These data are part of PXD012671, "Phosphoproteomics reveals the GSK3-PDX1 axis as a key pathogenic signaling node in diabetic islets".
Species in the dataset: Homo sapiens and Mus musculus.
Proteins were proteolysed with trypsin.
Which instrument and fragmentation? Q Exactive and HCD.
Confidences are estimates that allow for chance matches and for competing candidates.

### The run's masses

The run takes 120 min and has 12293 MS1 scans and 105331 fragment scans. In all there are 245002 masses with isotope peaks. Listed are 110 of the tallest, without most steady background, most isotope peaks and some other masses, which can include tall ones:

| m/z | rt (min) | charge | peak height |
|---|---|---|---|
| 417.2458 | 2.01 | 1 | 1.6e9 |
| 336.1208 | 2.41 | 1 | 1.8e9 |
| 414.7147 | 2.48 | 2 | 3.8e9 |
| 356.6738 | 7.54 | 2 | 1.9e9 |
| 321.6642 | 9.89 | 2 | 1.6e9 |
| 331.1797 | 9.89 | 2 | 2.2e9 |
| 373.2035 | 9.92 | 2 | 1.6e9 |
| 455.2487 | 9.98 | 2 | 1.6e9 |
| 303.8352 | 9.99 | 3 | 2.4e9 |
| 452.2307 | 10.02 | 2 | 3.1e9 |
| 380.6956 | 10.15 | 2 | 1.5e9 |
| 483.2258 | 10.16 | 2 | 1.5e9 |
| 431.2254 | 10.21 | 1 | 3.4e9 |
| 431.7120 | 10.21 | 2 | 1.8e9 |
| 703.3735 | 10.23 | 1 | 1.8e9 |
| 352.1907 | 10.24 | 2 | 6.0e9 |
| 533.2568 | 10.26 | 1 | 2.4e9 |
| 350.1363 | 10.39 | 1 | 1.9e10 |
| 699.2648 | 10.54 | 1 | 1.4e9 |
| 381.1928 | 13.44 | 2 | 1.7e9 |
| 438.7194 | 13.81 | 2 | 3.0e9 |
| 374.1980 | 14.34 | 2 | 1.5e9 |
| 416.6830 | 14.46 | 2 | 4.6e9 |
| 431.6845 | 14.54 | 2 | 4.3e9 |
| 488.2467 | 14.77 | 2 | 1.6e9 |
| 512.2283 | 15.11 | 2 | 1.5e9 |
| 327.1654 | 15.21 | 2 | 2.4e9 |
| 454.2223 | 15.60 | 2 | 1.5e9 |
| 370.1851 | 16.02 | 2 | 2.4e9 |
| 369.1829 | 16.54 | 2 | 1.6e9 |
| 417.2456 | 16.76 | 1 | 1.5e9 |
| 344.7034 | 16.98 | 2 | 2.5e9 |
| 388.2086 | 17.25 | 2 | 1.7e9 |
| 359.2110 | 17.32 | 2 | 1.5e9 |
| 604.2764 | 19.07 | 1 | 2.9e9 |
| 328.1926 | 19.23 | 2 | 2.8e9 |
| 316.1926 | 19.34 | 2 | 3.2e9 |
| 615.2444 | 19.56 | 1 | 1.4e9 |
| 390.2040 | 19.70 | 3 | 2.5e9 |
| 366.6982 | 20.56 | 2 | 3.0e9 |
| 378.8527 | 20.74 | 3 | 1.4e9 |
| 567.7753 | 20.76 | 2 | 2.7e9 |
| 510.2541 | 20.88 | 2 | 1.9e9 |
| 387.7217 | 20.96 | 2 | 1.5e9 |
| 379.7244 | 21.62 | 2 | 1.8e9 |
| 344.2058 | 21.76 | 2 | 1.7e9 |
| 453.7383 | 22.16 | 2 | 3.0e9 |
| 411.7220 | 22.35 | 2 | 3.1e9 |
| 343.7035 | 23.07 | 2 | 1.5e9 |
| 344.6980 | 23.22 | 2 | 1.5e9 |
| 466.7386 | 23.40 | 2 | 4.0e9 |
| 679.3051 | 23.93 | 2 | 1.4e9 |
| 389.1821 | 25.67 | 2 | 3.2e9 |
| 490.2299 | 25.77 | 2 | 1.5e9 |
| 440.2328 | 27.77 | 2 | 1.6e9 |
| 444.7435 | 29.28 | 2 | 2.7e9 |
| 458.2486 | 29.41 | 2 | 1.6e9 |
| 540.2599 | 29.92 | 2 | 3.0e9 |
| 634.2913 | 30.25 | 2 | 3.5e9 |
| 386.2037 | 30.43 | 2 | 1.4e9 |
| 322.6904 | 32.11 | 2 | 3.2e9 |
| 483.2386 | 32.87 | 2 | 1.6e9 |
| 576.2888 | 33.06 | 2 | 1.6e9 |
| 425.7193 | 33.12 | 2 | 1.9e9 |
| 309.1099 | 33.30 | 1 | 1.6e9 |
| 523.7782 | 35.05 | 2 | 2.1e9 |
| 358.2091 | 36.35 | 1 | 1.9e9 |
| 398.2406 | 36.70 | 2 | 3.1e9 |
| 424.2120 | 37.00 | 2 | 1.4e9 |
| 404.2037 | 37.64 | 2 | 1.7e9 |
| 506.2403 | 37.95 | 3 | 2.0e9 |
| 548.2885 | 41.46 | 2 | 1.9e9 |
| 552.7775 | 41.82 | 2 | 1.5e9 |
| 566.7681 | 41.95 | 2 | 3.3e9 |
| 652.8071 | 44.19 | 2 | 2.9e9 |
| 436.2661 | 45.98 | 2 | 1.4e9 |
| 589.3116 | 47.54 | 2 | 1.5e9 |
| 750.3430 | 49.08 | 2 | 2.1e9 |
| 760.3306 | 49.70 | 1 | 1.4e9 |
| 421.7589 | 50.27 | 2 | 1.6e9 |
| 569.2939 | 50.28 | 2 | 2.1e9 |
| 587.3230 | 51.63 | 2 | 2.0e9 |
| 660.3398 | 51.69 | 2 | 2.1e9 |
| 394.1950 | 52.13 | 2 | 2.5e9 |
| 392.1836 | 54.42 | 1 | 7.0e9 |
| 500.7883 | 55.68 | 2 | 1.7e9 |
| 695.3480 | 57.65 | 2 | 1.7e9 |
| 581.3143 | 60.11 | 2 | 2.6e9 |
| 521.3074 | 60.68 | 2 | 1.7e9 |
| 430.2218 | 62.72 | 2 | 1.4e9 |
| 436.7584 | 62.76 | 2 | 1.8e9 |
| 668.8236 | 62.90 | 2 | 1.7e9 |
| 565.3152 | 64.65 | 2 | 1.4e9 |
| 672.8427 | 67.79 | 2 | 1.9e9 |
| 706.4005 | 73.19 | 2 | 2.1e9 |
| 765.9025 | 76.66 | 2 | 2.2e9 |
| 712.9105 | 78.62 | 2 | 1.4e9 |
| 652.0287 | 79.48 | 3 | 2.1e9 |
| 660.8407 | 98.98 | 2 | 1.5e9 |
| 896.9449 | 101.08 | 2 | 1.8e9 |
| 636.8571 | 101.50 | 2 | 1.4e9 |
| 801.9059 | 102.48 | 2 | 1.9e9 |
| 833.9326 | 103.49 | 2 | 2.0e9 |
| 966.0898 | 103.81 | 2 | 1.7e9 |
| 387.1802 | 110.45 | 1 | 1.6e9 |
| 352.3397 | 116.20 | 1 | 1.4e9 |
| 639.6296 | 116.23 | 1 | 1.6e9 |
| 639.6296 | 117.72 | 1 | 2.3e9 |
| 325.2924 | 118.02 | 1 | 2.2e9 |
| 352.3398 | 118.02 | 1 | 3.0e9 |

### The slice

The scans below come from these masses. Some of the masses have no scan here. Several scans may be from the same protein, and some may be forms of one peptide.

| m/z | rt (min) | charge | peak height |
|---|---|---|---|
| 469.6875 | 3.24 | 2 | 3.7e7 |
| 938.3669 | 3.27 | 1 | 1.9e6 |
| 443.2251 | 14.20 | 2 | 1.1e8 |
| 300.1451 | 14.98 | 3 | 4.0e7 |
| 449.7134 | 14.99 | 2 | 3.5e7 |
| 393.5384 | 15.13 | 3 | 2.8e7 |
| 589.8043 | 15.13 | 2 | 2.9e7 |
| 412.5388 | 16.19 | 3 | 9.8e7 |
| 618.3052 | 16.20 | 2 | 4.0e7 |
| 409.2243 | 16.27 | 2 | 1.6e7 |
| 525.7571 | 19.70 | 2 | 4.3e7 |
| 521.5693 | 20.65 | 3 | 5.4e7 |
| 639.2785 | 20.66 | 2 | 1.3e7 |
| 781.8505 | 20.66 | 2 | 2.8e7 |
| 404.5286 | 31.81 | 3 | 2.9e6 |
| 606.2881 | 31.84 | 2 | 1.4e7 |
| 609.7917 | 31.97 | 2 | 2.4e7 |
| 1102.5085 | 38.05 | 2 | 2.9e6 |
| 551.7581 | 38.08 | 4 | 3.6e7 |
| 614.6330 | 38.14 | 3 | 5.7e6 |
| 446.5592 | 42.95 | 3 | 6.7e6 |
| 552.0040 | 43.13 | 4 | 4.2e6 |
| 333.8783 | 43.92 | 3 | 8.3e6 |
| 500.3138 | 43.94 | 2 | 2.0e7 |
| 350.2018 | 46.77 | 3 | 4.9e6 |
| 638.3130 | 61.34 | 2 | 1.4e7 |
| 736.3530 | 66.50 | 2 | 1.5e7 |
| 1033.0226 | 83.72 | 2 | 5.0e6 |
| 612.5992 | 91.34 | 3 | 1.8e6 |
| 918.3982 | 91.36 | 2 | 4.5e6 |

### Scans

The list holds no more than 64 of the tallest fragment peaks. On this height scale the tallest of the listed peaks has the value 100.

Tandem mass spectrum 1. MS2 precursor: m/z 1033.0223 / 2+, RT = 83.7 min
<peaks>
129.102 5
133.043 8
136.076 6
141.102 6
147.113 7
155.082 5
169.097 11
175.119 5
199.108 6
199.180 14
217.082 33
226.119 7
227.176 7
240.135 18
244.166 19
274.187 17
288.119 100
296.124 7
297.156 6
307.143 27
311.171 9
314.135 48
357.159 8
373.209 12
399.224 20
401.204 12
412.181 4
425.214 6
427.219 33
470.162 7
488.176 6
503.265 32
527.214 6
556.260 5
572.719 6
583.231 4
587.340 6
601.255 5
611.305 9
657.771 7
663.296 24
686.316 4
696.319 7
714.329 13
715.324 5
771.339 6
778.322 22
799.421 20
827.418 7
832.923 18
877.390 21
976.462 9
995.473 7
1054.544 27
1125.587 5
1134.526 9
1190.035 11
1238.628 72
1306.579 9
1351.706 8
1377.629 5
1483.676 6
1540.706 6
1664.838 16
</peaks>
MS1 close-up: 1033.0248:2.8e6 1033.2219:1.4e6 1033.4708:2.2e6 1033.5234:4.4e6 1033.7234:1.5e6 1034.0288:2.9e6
Labelled peaks:
288.119: b(3)
1238.628: y(12)
314.135: int. PTD
427.219: int. LPTD
217.082: b(2)
1054.544: y(10)
799.421: y(7)
244.166: y(2)
832.923: y(16)++
1664.838: y(16)
714.329: b(7)
401.204: b(4)
373.209: y(3)
169.097: int. AP
611.305: y(12)-NH3++
1351.706: y(13)
147.113: y(1)
296.124: int. PTD-H2O
696.319: b(7)-H2O
827.418: b(8)
587.340: y(5)
199.108: int. PT
141.102: int. AP-CO
1125.587: y(11)
129.102: y(1)-H2O
556.260: int. PDLTE
Proposed sequence: SEALPTDLP[+15.9949]APSAPDLTEPK
P(correct): 90%
Other possibilities: none

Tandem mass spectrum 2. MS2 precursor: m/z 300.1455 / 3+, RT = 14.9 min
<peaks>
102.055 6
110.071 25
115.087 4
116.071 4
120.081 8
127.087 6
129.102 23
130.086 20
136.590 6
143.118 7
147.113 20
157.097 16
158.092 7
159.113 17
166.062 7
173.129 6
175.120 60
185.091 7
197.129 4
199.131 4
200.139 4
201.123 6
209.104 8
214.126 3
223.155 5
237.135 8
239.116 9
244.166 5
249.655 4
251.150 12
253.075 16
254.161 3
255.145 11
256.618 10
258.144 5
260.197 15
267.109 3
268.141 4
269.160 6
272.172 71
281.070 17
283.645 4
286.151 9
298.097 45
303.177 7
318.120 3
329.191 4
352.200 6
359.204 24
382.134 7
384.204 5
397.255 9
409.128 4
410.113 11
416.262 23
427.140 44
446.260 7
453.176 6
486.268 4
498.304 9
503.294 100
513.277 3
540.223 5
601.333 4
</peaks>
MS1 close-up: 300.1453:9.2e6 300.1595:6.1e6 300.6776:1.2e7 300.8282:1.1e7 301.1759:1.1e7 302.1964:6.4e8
Labelled peaks:
272.172: y(2)
175.120: y(1)
298.097: b(2)
427.140: b(3)
110.071: immonium H
359.204: y(3)
255.145: y(2)-NH3
158.092: y(1)-NH3
136.590: y(2)++
102.055: immonium E
540.223: b(4)
409.128: b(3)-H2O
601.333: y(5)
254.161: y(2)-H2O
Proposed sequence: C[+57.0215]HELSPR
P(correct): 99%
Other possibilities: none

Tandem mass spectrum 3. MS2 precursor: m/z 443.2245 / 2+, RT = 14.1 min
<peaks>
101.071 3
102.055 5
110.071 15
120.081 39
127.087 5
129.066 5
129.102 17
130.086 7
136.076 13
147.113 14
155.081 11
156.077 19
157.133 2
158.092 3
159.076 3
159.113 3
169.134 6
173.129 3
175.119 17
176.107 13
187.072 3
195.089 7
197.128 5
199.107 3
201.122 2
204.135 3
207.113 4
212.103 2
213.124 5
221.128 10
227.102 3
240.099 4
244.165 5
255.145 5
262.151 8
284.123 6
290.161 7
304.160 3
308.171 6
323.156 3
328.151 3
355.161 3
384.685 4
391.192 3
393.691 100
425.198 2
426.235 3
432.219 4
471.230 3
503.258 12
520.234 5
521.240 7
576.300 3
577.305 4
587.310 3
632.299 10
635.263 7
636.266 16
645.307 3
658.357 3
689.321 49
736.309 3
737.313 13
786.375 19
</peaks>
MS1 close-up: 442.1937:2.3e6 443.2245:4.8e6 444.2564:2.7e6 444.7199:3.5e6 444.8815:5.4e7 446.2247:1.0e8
Labelled peaks:
393.691: y(7)++
689.321: y(6)
786.375: y(7)
175.119: y(1)
503.258: y(4)
155.081: int. PG
632.299: y(5)
169.134: a(2)
284.123: int. PGE
197.128: b(2)
102.055: immonium E
127.087: int. PG-CO
432.219: y(3)
384.685: y(7)-H2O++
158.092: y(1)-NH3
101.071: immonium Q
159.076: int. GE-CO
304.160: y(2)
187.072: int. GE
355.161: int. PGEA
Proposed sequence: VPGEAQER
P(correct): 99%
Other possibilities: none

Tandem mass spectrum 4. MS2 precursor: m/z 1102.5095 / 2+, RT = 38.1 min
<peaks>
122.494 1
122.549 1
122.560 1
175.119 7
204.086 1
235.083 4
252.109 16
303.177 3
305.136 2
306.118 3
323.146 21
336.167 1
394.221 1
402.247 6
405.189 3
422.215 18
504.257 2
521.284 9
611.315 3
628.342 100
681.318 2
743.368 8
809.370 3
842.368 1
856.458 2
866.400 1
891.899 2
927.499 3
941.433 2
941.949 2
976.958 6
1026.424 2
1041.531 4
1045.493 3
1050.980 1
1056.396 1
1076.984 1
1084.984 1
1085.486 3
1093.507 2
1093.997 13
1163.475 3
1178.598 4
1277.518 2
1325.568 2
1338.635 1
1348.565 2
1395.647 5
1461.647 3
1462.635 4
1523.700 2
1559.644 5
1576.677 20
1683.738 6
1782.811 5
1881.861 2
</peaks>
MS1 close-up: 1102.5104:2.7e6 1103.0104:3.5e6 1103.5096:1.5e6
Labelled peaks:
628.342: y(5)
323.146: b(3)
1576.677: b(14)
422.215: b(4)
252.109: b(2)
1093.997: prec-NH3++
521.284: b(5)
743.368: y(6)
175.119: y(1)
402.247: y(3)
1683.738: y(14)
976.958: y(17)++
1395.647: y(12)
1559.644: b(14)-NH3
1782.811: y(15)
235.083: b(2)-NH3
1041.531: y(9)
1178.598: y(10)
303.177: y(2)
1461.647: b(13)
927.499: y(8)
405.189: b(4)-NH3
809.370: b(7)
306.118: b(3)-NH3
611.315: y(5)-NH3
1163.475: b(10)
1045.493: y(18)++
681.318: b(6)
1348.565: b(12)
1277.518: b(11)
941.433: y(16)++
1026.424: b(9)
305.136: b(3)-H2O
856.458: y(7)
1523.700: y(13)
891.899: y(15)++
504.257: b(5)-NH3
1093.507: prec-H2O++
1881.861: y(16)
394.221: a(4)
842.368: y(14)++
866.400: b(8)
1338.635: y(11)
Proposed sequence: NHAVVC[+57.0215]QGC[+57.0215]HNAIDPEVQR
P(correct): 99%
Other possibilities: none

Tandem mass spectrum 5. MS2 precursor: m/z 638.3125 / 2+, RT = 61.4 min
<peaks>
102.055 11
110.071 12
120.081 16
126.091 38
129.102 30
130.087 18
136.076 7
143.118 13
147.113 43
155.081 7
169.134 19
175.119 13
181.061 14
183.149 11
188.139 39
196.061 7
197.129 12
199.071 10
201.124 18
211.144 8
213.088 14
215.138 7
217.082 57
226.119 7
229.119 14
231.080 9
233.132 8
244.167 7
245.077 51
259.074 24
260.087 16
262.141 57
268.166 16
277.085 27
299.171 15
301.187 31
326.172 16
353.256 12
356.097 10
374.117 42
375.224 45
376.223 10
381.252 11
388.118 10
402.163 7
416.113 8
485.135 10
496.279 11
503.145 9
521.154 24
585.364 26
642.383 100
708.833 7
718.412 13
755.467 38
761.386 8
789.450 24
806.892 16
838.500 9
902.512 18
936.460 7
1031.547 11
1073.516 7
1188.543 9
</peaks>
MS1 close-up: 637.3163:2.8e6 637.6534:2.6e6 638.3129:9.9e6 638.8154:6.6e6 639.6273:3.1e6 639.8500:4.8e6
Labelled peaks:
642.383: y(6)
262.141: y(2)
217.082: a(2)
245.077: b(2)
375.224: y(3)
147.113: y(1)
374.117: b(3)
755.467: y(7)
129.102: y(1)-H2O
277.085: int. EM[+15.9949]
585.364: y(5)
521.154: b(4)
259.074: int. EM[+15.9949]-H2O
201.124: int. ID-CO
130.087: y(1)-NH3
268.166: int. IGP
229.119: int. ID
381.252: int. IGPI
102.055: immonium E
1031.547: y(9)
183.149: int. PI-CO
503.145: b(4)-H2O
838.500: y(8)-CH4SO
211.144: int. PI
155.081: int. GP
Proposed sequence: DEEM[+15.9949]IGPIIDK
P(correct): 50%
Other possibilities: DEEM[+15.9949]IGPILDK (confidence 50%)

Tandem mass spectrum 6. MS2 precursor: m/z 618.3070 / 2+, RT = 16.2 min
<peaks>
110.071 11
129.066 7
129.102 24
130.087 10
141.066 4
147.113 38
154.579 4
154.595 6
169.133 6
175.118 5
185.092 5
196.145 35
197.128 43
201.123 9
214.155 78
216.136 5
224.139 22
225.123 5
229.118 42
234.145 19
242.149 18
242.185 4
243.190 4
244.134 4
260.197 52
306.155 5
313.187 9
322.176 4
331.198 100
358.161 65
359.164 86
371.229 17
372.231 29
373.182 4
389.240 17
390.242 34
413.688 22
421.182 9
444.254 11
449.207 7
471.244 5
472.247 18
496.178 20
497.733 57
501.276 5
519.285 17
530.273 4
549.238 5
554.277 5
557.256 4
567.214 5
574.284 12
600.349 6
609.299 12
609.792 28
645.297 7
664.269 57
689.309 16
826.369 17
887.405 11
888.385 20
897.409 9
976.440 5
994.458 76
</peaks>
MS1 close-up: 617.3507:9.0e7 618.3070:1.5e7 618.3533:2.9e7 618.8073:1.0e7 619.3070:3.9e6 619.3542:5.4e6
Labelled peaks:
331.198: y(3)
214.155: a(2)
994.458: y(9)
664.269: int. PAHDQD
497.733: y(9)++
147.113: y(1)
609.792: prec-NH3++
129.102: y(1)-H2O
224.139: b(2)-H2O
413.688: y(7)++
888.385: b(8)-NH3
496.178: int. HDQD
234.145: y(2)
242.149: b(2)
826.369: y(7)
689.309: y(6)
574.284: y(5)
609.299: prec-H2O++
110.071: immonium H
887.405: b(8)-H2O
130.087: y(1)-NH3
421.182: int. PAHD
313.187: y(3)-H2O
897.409: y(8)
645.297: b(6)-NH3
449.207: y(8)++
549.238: int. PAHDQ
976.440: y(9)-H2O
225.123: b(2)-NH3
185.092: int. PS
216.136: y(2)-H2O
306.155: int. PAH
554.277: y(10)++
530.273: b(5)-NH3
557.256: y(5)-NH3
322.176: b(3)-NH3
Proposed sequence: QLPAHDQDPSK
P(correct): 99%
Other possibilities: none

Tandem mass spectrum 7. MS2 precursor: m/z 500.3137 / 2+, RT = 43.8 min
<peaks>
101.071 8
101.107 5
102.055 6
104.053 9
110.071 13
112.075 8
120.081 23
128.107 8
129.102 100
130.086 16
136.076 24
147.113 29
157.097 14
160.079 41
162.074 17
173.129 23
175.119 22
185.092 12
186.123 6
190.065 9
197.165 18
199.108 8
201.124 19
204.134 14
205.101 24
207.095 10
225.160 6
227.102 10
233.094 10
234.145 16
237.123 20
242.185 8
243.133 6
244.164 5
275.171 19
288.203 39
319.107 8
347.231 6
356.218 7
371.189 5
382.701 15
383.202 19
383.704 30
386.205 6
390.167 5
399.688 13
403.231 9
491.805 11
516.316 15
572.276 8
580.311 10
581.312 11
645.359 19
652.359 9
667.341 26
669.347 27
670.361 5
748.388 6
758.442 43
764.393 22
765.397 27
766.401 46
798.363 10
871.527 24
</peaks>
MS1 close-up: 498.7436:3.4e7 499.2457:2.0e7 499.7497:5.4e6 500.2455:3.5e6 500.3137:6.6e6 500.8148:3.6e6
Labelled peaks:
129.102: y(1)-H2O
758.442: y(7)
147.113: y(1)
871.527: y(8)
645.359: y(6)
275.171: y(3)
130.086: y(1)-NH3
234.145: b(4)-NH3++
516.316: y(5)
204.134: y(2)
491.805: prec-NH3++
403.231: y(4)
101.071: immonium Q
242.185: b(2)
356.218: int. LIE
225.160: b(2)-NH3
386.205: y(4)-NH3
186.123: y(2)-H2O
102.055: immonium E
101.107: a(1)
Proposed sequence: KLIELQAGK
P(correct): 85%
Other possibilities: KLLELQAGK (confidence 15%)

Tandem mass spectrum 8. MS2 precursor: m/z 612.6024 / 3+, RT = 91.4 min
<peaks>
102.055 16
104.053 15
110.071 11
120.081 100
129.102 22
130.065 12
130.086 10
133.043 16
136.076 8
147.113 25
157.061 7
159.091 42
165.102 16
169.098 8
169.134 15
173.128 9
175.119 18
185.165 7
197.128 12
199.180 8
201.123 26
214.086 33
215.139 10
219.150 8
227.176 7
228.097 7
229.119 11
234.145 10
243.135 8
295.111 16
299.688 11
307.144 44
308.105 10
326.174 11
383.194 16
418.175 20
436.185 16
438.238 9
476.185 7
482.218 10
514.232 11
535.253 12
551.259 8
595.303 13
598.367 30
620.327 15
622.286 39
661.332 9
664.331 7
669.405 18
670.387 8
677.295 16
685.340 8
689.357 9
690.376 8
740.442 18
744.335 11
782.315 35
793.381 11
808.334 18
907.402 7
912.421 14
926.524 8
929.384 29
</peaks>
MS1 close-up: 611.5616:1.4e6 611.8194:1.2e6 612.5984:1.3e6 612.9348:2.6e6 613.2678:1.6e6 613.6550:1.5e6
Labelled peaks:
120.081: immonium F
307.144: y(2)
622.286: y(5)
782.315: y(6)
929.384: y(7)
147.113: y(1)
129.102: y(1)-H2O
418.175: y(3)-H2O
808.334: b(7)
436.185: y(3)
133.043: immonium C(cam)
677.295: b(6)
295.111: b(2)
383.194: int. PVEG
102.055: immonium E
104.053: immonium M
535.253: y(4)
744.335: b(7)-CH4SO
514.232: int. PVEGM
130.086: y(1)-NH3
907.402: b(8)
Proposed sequence: FM[+15.9949]PVEGMVFC[+57.0215]SVEC[+57.0215]K
P(correct): 98%
Other possibilities: none
Probable second peptide in the scan: HNVMISTEWAAPNVLR (3+, m/z 613.32): y(1) 175.119, b(4) 482.218, b(5) 595.303, y(5) 598.367, y(6) 669.405, y(7) 740.442, b(8) 912.421, y(8) 926.524

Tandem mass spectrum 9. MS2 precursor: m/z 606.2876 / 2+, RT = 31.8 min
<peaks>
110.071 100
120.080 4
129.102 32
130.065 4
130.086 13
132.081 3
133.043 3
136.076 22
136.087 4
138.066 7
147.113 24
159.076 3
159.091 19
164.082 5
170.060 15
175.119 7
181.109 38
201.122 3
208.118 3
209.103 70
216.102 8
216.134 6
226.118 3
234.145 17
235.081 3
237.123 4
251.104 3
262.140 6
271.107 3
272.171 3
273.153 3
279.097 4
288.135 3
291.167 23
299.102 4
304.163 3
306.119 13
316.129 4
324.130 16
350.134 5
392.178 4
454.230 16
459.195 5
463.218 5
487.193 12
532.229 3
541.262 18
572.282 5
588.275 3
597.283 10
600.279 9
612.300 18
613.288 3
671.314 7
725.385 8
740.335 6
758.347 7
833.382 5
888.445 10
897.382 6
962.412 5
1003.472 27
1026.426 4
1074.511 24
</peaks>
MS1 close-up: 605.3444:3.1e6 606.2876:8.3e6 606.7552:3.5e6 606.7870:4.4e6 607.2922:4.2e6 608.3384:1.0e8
Labelled peaks:
110.071: immonium H
209.103: b(2)
181.109: a(2)
129.102: y(1)-H2O
1003.472: y(9)
147.113: y(1)
1074.511: y(10)
291.167: y(3)
136.076: immonium Y
612.300: y(6)
541.262: y(5)
234.145: y(2)
454.230: y(4)
324.130: b(3)
306.119: b(3)-H2O
130.086: y(1)-NH3
487.193: b(4)
597.283: prec-H2O++
888.445: y(8)
600.279: b(5)
725.385: y(7)
671.314: b(6)
758.347: b(7)
740.335: b(7)-H2O
216.134: y(2)-H2O
350.134: int. ADY
463.218: int. ADYI
572.282: a(5)
279.097: int. DY
251.104: int. SY
273.153: y(3)-H2O
159.076: int. AS
Proposed sequence: HADYIASYGSK
P(correct): 99%
Other possibilities: none

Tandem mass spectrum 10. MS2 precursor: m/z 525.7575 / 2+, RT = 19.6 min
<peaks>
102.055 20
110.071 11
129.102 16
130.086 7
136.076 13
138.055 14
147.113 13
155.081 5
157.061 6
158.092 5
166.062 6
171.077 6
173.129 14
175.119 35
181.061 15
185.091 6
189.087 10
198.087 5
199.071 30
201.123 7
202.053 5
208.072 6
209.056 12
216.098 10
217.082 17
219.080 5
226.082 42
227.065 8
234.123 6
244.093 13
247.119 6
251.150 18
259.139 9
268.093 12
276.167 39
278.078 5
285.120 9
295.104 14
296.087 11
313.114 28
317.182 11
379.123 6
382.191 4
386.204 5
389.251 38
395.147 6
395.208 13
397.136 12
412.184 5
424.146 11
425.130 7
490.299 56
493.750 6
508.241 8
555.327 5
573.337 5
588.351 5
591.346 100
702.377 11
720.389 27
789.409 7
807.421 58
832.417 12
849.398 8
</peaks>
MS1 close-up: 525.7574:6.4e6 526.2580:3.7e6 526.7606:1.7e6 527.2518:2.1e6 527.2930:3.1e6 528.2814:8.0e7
Labelled peaks:
591.346: y(5)
807.421: y(7)
490.299: y(4)
226.082: b(2)-H2O
276.167: y(2)
389.251: y(3)
175.119: y(1)
199.071: int. SE-H2O
313.114: b(3)-H2O
720.389: y(6)
102.055: a(1)
217.082: int. SE
244.093: b(2)
395.208: y(7)-H2O++
702.377: y(6)-H2O
189.087: int. SE-CO
216.098: a(2)
259.139: y(2)-NH3
227.065: b(2)-NH3
789.409: y(7)-H2O
158.092: y(1)-NH3
573.337: y(5)-H2O
Proposed sequence: ENSETTLTR
P(correct): 99%
Other possibilities: none

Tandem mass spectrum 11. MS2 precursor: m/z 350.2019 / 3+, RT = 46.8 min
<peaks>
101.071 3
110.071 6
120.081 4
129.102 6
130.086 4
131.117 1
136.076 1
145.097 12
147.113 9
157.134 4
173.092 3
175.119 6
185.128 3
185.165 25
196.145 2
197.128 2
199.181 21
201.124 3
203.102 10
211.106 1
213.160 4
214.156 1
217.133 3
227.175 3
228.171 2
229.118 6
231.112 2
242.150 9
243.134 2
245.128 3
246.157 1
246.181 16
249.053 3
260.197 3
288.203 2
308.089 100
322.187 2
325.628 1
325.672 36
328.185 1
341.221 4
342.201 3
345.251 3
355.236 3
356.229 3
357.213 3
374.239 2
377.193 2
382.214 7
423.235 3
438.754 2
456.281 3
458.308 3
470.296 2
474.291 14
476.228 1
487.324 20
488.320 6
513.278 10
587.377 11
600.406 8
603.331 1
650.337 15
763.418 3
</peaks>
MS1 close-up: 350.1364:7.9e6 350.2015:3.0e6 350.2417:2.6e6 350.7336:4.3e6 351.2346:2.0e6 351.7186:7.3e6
Labelled peaks:
325.672: y(6)++
650.337: y(6)
145.097: a(2)
513.278: y(5)
242.150: int. GLA
382.214: y(7)++
110.071: immonium H
175.119: y(1)
763.418: y(7)
173.092: b(2)
438.754: y(8)++
246.157: y(2)
Proposed sequence: TALIHD[-18.0106]GLAR
P(correct): 85%
Other possibilities: none

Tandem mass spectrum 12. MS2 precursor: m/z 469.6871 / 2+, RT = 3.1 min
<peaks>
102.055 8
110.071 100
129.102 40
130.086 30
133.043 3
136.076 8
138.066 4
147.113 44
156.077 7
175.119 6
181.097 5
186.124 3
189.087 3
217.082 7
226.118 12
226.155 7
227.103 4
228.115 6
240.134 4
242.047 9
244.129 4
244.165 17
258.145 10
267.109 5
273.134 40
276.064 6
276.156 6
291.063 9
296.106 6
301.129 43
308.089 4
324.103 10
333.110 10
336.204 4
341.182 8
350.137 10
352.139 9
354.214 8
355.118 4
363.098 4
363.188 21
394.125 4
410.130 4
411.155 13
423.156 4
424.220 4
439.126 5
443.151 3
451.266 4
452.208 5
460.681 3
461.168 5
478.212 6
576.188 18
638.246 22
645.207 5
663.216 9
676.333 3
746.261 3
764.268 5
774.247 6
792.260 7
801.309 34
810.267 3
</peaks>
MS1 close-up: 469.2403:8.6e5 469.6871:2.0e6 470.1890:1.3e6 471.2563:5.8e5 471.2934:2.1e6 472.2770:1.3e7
Labelled peaks:
110.071: immonium H
147.113: y(1)
301.129: b(2)
129.102: y(1)-H2O
273.134: a(2)
801.309: y(6)
130.086: y(1)-NH3
638.246: y(5)
363.188: y(3)
576.188: b(4)
258.145: y(2)-H2O
324.103: int. YC[+57.0215]
663.216: b(5)
102.055: immonium E
136.076: immonium Y
792.260: b(6)
217.082: int. SE
296.106: int. YC[+57.0215]-CO
774.247: b(6)-H2O
276.156: y(2)
478.212: y(4)
276.064: int. C[+57.0215]D
645.207: b(5)-H2O
439.126: int. YC[+57.0215]D
764.268: a(6)
363.098: int. C[+57.0215]DS
133.043: immonium C(cam)
460.681: prec-H2O++
443.151: b(3)-H2O
189.087: int. SE-CO
Proposed sequence: HYC[+57.0215]DSEK
P(correct): 99%
Other possibilities: none

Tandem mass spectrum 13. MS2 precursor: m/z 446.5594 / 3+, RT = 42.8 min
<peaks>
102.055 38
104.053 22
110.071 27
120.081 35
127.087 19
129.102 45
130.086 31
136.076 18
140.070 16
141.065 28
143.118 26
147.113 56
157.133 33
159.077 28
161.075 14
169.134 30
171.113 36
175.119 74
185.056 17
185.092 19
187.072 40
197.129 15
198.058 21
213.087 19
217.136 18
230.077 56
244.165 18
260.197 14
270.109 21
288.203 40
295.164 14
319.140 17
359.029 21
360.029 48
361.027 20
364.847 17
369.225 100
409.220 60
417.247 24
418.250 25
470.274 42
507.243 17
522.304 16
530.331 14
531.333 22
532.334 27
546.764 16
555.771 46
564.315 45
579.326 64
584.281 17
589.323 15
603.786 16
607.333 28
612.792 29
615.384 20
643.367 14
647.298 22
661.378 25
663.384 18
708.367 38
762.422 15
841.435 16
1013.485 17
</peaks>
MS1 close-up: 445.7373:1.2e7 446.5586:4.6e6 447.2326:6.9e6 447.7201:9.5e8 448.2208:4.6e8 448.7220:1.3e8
Labelled peaks:
369.225: y(3)
175.119: y(1)
555.771: y(10)++
470.274: y(4)
171.113: b(2)
120.081: immonium F
612.792: y(12)++
607.333: y(5)
110.071: immonium H
143.118: a(2)
270.109: int. PGD
584.281: y(11)++
1013.485: y(9)
507.243: y(9)++
546.764: y(10)-H2O++
603.786: y(12)-H2O++
841.435: y(7)
589.323: y(5)-H2O
295.164: y(5)-H2O++
Proposed sequence: LGGPGDSFHTPPR
P(correct): 99%
Other possibilities: none

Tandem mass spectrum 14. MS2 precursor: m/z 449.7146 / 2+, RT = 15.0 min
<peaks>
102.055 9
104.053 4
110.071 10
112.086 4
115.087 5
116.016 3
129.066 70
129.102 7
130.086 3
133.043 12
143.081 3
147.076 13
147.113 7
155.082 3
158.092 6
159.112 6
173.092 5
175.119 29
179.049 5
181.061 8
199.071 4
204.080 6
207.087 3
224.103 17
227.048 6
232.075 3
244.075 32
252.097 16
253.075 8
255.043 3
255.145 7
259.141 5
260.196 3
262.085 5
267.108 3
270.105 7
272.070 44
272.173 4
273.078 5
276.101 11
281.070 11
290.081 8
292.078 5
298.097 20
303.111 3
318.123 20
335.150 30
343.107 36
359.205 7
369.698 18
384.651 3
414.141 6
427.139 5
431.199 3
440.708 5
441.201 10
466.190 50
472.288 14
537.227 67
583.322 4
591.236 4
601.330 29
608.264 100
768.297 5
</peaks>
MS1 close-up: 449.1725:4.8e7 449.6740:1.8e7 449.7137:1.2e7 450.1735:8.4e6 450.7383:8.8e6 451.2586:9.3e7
The same neutral mass as scan 2, in a different charge state and at about the same time. The peaks in common include scan 2's b(2), b(3), y(1), y(2), y(3) and y(5).
Labelled peaks:
175.119: y(1)
601.330: y(5)
298.097: b(2)
369.698: y(6)++
472.288: y(4)
133.043: a(1)
110.071: immonium H
441.201: prec-NH3++
102.055: immonium E
270.105: a(2)
359.205: y(3)
255.145: y(2)-NH3
158.092: y(1)-NH3
427.139: b(3)
440.708: prec-H2O++
272.173: y(2)
112.086: immonium R-NH3
583.322: y(5)-H2O
Proposed sequence: C[+57.0215]HELSPR
P(correct): 99%
Other possibilities: none

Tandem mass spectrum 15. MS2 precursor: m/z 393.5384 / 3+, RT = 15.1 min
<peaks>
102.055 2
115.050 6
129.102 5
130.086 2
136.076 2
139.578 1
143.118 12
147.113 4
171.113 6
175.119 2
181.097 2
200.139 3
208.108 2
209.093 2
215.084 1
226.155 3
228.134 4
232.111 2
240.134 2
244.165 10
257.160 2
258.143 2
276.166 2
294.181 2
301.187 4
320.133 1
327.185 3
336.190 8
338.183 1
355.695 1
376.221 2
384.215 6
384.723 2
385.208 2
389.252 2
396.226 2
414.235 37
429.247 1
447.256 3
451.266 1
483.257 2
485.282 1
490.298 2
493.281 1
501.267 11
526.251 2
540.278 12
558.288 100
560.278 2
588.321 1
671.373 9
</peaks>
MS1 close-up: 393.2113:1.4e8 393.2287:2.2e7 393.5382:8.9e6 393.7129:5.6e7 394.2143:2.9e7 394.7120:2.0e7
Compared with scan 10, this peptide measures about 128.09 Da heavier. Recurring here: that scan's y(1), y(2), y(3) and y(4).
Labelled peaks:
258.143: b(2)
175.119: y(1)
389.252: y(3)
276.166: y(2)
240.134: b(2)-H2O
490.298: y(4)
102.055: immonium E
Proposed sequence: KENSETTLTR
P(correct): 90%
Other possibilities: none

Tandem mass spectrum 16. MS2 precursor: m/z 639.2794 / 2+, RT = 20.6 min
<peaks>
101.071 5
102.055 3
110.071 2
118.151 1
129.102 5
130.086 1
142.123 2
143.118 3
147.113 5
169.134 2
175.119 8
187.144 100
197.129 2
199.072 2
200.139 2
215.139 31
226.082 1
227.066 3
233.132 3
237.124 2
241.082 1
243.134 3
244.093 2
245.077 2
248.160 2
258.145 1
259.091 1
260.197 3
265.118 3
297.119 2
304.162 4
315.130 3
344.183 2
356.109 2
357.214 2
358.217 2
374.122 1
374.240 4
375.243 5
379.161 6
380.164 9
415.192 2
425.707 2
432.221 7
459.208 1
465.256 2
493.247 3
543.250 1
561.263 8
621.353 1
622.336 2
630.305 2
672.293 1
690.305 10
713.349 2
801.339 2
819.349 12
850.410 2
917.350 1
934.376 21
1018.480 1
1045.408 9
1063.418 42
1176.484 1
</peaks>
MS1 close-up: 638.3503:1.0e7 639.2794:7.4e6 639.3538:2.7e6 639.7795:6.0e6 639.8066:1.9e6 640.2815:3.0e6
Labelled peaks:
187.144: a(2)
1063.418: y(8)
215.139: b(2)
934.376: y(7)
819.349: y(6)
690.305: y(5)
1045.408: y(8)-H2O
561.263: y(4)
175.119: y(1)
432.221: y(3)
101.071: immonium Q
304.162: y(2)
102.055: immonium E
243.134: int. LE
227.066: int. ED-H2O
245.077: int. ED
344.183: b(3)
801.339: y(6)-H2O
197.129: b(2)-H2O
415.192: y(3)-NH3
356.109: int. EDE-H2O
241.082: int. EE-H2O
672.293: y(5)-H2O
459.208: b(4)
543.250: y(4)-H2O
917.350: y(7)-NH3
259.091: int. EE
374.122: int. EDE
Proposed sequence: TLEDEEEQER
P(correct): 99%
Other possibilities: none

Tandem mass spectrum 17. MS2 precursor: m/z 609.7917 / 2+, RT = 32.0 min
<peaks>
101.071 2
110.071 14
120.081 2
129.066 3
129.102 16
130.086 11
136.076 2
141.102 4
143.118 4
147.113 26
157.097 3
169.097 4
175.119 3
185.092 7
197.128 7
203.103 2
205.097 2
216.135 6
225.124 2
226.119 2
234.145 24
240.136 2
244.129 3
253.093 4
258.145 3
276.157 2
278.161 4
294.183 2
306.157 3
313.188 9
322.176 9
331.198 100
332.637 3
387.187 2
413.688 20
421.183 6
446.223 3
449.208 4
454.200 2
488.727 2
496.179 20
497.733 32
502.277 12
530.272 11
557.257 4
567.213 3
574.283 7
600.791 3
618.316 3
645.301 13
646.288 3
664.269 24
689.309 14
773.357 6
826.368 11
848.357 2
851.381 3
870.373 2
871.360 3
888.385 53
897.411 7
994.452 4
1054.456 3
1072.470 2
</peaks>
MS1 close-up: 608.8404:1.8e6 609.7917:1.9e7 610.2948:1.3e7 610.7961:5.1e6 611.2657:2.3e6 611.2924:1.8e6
Relative to scan 6, the neutral mass is about 17.03 Da lighter. Shared peaks include that scan's y(5), y(6), y(7), y(7)++, y(8), y(8)++, y(9) and y(9)++. Moved by the same mass: that scan's b(2) to 225.124.
Labelled peaks:
331.198: y(3)
888.385: b(8)
497.733: y(9)++
147.113: y(1)
234.145: y(2)
664.269: int. PAHDQD
413.688: y(7)++
496.179: int. HDQD
129.102: y(1)-H2O
110.071: immonium H
689.309: y(6)
645.301: b(6)
502.277: a(5)
130.086: y(1)-NH3
826.368: y(7)
530.272: b(5)
313.188: y(3)-H2O
322.176: b(3)
897.411: y(8)
197.128: a(2)
185.092: int. PS
574.283: y(5)
773.357: b(7)
421.183: int. PAHD
216.135: y(2)-H2O
141.102: int. PA-CO
169.097: int. PA
449.208: y(8)++
253.093: int. HD
557.257: y(5)-NH3
994.452: y(9)
446.223: y(4)
600.791: prec-H2O++
157.097: int. PS-CO
306.157: int. PAH
871.360: b(8)-NH3
1054.456: b(10)-H2O
225.124: b(2)
294.183: a(3)
870.373: b(8)-H2O
488.727: y(9)-H2O++
101.071: immonium Q
1072.470: b(10)
387.187: b(7)++
Proposed sequence: [-17.0265]-QLPAHDQDPSK
P(correct): 99%
Other possibilities: none

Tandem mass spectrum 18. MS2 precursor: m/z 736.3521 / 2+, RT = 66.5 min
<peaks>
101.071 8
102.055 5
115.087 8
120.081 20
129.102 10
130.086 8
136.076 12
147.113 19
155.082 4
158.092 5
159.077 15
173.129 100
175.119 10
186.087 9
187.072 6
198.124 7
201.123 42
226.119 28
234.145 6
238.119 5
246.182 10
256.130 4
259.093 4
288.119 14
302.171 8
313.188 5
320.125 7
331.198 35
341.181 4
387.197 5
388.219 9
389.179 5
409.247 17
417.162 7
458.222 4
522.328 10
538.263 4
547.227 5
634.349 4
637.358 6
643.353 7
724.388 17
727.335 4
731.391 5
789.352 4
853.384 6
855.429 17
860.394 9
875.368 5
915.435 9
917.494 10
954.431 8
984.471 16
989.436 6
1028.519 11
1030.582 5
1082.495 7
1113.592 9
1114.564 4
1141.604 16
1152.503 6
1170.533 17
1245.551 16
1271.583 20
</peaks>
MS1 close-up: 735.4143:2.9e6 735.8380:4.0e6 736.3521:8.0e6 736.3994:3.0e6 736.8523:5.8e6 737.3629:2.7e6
Labelled peaks:
173.129: a(2)
201.123: b(2)
1271.583: y(11)
147.113: y(1)
1170.533: y(10)
409.247: y(3)
724.388: y(6)
855.429: y(7)
984.471: y(8)
159.077: int. TG
288.119: int. TGE
136.076: immonium Y
129.102: y(1)-H2O
246.182: y(2)
522.328: y(4)
130.086: y(1)-NH3
302.171: b(3)
417.162: int. TGEE
187.072: int. GE
637.358: y(5)
102.055: immonium E
259.093: int. EE
341.181: b(4)-H2O
Proposed sequence: SITGEEMSDIYVK
P(correct): 99%
Other possibilities: none
Probable second peptide in the scan: PQYQTWEEFSR (2+, m/z 735.83): y(1) 175.119, b(2) 226.119, y(4) 538.263, y(6) 853.384, y(7) 954.431, y(8) 1082.495, y(9) 1245.551

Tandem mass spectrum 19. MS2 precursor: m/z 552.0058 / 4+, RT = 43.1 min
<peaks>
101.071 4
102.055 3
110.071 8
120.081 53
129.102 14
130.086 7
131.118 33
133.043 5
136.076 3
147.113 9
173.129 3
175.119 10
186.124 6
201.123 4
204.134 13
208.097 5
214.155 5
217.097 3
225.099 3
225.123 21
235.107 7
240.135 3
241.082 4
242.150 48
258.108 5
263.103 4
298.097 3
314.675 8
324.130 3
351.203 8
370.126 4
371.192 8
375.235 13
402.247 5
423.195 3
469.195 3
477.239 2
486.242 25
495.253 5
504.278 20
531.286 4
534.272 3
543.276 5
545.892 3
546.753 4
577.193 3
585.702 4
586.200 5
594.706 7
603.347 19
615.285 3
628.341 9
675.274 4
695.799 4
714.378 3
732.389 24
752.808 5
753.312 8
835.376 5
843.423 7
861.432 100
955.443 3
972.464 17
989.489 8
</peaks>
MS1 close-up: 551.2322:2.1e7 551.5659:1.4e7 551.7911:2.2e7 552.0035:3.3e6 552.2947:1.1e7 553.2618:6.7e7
Relative to scan 4, the neutral mass is about 0.99 Da heavier. The peaks in common include that scan's y(1), y(3) and y(5). Moved by the same mass: scan 4's b(3) to 324.130, b(4) to 423.195.
Labelled peaks:
175.119: y(1)
628.341: y(5)
314.675: y(5)++
110.071: immonium H
402.247: y(3)
133.043: immonium C(cam)
675.274: b(12)++
531.286: y(4)
101.071: immonium Q
102.055: immonium E
423.195: b(4)
225.099: a(2)
324.130: b(3)
Proposed sequence: N[+0.9840]HAVVC[+57.0215]QGC[+57.0215]HNAIDPEVQR
P(correct): 60%
Other possibilities: none

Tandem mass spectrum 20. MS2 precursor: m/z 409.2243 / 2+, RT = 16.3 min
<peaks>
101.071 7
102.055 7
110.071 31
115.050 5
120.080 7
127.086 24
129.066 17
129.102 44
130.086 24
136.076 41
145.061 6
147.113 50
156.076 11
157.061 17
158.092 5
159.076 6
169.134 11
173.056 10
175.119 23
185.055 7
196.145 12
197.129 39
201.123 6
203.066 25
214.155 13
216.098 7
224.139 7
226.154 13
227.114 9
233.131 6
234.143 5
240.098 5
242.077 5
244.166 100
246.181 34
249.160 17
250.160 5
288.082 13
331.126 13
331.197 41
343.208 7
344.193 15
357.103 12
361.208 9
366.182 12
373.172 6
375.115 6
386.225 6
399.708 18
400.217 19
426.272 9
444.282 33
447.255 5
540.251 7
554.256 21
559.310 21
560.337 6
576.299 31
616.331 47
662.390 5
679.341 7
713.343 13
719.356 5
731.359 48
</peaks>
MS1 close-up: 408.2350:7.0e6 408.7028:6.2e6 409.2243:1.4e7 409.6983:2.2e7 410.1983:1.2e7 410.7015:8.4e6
Labelled peaks:
147.113: y(1)
129.102: y(1)-H2O
246.181: y(2)
576.299: y(5)
130.086: y(1)-NH3
554.256: b(5)-H2O
400.217: prec-H2O++
214.155: a(2)
361.208: y(3)
224.139: b(2)-H2O
101.071: a(1)
Proposed sequence: QISQDVK
P(correct): 95%
Other possibilities: none

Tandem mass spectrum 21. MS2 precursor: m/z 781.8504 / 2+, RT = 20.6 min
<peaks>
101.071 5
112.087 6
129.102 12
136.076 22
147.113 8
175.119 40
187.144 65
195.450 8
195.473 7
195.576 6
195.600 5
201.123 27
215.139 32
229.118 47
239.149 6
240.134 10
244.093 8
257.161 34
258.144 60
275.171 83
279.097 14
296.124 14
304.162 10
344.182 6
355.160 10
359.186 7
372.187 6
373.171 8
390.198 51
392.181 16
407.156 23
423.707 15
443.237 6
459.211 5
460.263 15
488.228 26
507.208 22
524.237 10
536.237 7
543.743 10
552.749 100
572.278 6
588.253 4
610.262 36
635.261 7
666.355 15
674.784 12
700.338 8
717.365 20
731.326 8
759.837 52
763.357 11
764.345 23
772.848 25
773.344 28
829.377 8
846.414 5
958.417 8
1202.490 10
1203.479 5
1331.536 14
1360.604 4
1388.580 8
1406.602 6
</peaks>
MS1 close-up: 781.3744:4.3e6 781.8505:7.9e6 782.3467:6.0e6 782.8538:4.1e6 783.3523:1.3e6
Compared with scan 16, the neutral mass is about 285.14 Da heavier. The peaks in common include that scan's b(2), b(3), b(4), y(1) and y(2). Shifted by that mass: that scan's y(3) to 717.365 (y(5) here), y(4) to 846.414 (y(6) here).
Labelled peaks:
552.749: y(8)++
187.144: a(2)
175.119: y(1)
610.262: y(9)++
215.139: b(2)
773.344: prec-NH3++
488.228: y(7)++
772.848: prec-H2O++
717.365: y(5)
423.707: y(6)++
460.263: y(3)
1331.536: y(10)-NH3
674.784: y(10)++
543.743: y(8)-H2O++
304.162: y(2)
1202.490: y(9)-NH3
1388.580: b(11)
829.377: y(6)-NH3
700.338: y(5)-NH3
731.326: y(11)++
958.417: y(7)-NH3
443.237: y(3)-NH3
112.087: immonium R-NH3
344.182: b(3)
572.278: y(4)-NH3
101.071: immonium Q
846.414: y(6)
459.211: b(4)
588.253: b(5)
Proposed sequence: TLEDEEEQERER
P(correct): 99%
Other possibilities: none

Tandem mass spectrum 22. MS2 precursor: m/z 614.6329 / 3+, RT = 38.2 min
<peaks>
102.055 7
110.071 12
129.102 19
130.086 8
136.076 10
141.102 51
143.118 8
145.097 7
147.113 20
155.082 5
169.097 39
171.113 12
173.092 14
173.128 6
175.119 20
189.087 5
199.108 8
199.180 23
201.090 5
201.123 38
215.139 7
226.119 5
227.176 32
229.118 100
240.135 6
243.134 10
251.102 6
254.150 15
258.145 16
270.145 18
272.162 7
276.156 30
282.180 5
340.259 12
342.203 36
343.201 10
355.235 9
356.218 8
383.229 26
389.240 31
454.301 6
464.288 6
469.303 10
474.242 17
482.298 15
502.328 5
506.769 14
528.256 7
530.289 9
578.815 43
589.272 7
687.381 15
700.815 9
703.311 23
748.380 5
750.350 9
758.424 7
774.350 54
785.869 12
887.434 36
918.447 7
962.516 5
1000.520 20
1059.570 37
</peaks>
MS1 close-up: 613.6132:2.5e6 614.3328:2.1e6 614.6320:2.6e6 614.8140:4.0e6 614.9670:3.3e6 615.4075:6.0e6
Labelled peaks:
175.119: y(1)
254.150: b(3)-H2O
687.381: y(7)
173.092: b(2)
785.869: y(15)++
110.071: immonium H
343.201: b(4)
700.815: y(13)++
750.350: y(14)++
918.447: y(9)
145.097: a(2)
102.055: immonium E
528.256: y(10)++
272.162: b(3)
155.082: b(2)-H2O
Proposed sequence: ATVAVSEEHC[+57.0215]APGATSVR
P(correct): 90%
Other possibilities: none
Probable second peptide in the scan: VEIIANDQGNR (2+, m/z 614.82): b(2) 229.118, b(3) 342.203, y(4) 474.242, y(5) 589.272, y(6) 703.311, y(7) 774.350, y(8) 887.434, y(9) 1000.520

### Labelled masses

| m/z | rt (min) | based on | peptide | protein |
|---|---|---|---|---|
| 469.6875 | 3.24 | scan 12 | HYC[+57.0215]DSEK | TES |
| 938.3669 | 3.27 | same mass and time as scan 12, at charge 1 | HYC[+57.0215]DSEK | TES |
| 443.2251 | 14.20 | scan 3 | VPGEAQER | KIAA1671 |
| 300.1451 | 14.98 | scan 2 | C[+57.0215]HELSPR | TES |
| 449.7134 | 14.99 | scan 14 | C[+57.0215]HELSPR | TES |
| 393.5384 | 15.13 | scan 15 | KENSETTLTR | LAD1 |
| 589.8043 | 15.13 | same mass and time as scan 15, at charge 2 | KENSETTLTR | LAD1 |
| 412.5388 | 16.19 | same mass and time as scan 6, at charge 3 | QLPAHDQDPSK | TES |
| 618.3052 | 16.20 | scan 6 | QLPAHDQDPSK | TES |
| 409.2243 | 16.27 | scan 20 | QISQDVK | AMPD2 |
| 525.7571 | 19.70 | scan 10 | ENSETTLTR | LAD1 |
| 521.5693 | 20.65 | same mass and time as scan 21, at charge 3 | TLEDEEEQERER | LAD1 |
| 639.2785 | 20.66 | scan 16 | TLEDEEEQER | LAD1 |
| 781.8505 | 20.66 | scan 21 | TLEDEEEQERER | LAD1 |
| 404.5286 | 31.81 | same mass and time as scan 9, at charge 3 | HADYIASYGSK | RABGGTB |
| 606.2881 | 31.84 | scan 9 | HADYIASYGSK | RABGGTB |
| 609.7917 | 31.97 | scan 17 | [-17.0265]-QLPAHDQDPSK | TES |
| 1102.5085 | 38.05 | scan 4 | NHAVVC[+57.0215]QGC[+57.0215]HNAIDPEVQR | TES |
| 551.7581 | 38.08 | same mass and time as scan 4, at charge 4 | NHAVVC[+57.0215]QGC[+57.0215]HNAIDPEVQR | TES |
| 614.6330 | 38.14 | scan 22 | ATVAVSEEHC[+57.0215]APGATSVR | KIAA1671 |
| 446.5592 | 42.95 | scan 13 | LGGPGDSFHTPPR | IDUA |
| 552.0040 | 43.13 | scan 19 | N[+0.9840]HAVVC[+57.0215]QGC[+57.0215]HNAIDPEVQR (uncertain) | TES, if the peptide is right |
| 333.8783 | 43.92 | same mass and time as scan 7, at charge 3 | KLIELQAGK | PRKCSH |
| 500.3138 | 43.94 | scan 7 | KLIELQAGK | PRKCSH |
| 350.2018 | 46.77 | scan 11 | TALIHD[-18.0106]GLAR | RPS12 |
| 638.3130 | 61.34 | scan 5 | DEEM[+15.9949]IGPIIDK (I or L uncertain) | OLA1 |
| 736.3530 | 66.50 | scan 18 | SITGEEMSDIYVK | MYOF |
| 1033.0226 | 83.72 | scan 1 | SEALPTDLP[+15.9949]APSAPDLTEPK | PRKCSH |
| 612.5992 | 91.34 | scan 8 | FM[+15.9949]PVEGMVFC[+57.0215]SVEC[+57.0215]K | TES |
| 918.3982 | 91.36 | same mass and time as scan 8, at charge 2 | FM[+15.9949]PVEGMVFC[+57.0215]SVEC[+57.0215]K | TES |

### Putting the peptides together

- Scans 1 and 7: 2 peptides of Glucosidase 2 subunit beta (PRKCSH, P14314). These scans cover residues 158-166 and 282-301 of its 528 residues.
- Scans 2, 4, 6, 8, 12, 14 and 17: 5 peptides of Testin (TES, Q9UGI8). These scans cover residues 153-170, 292-298, 356-374 and 403-417 of its 421 residues. Scan 19 may belong here too.
- Scans 3 and 22: 2 peptides of Uncharacterized protein KIAA1671 (KIAA1671, Q9BY89). These scans cover residues 833-850 and 1215-1222 of its 1806 residues.
- Scans 10, 15, 16 and 21: 4 peptides of Ladinin-1 (LAD1, O00515). These scans cover residues 19-30 and 382-391 of its 517 residues.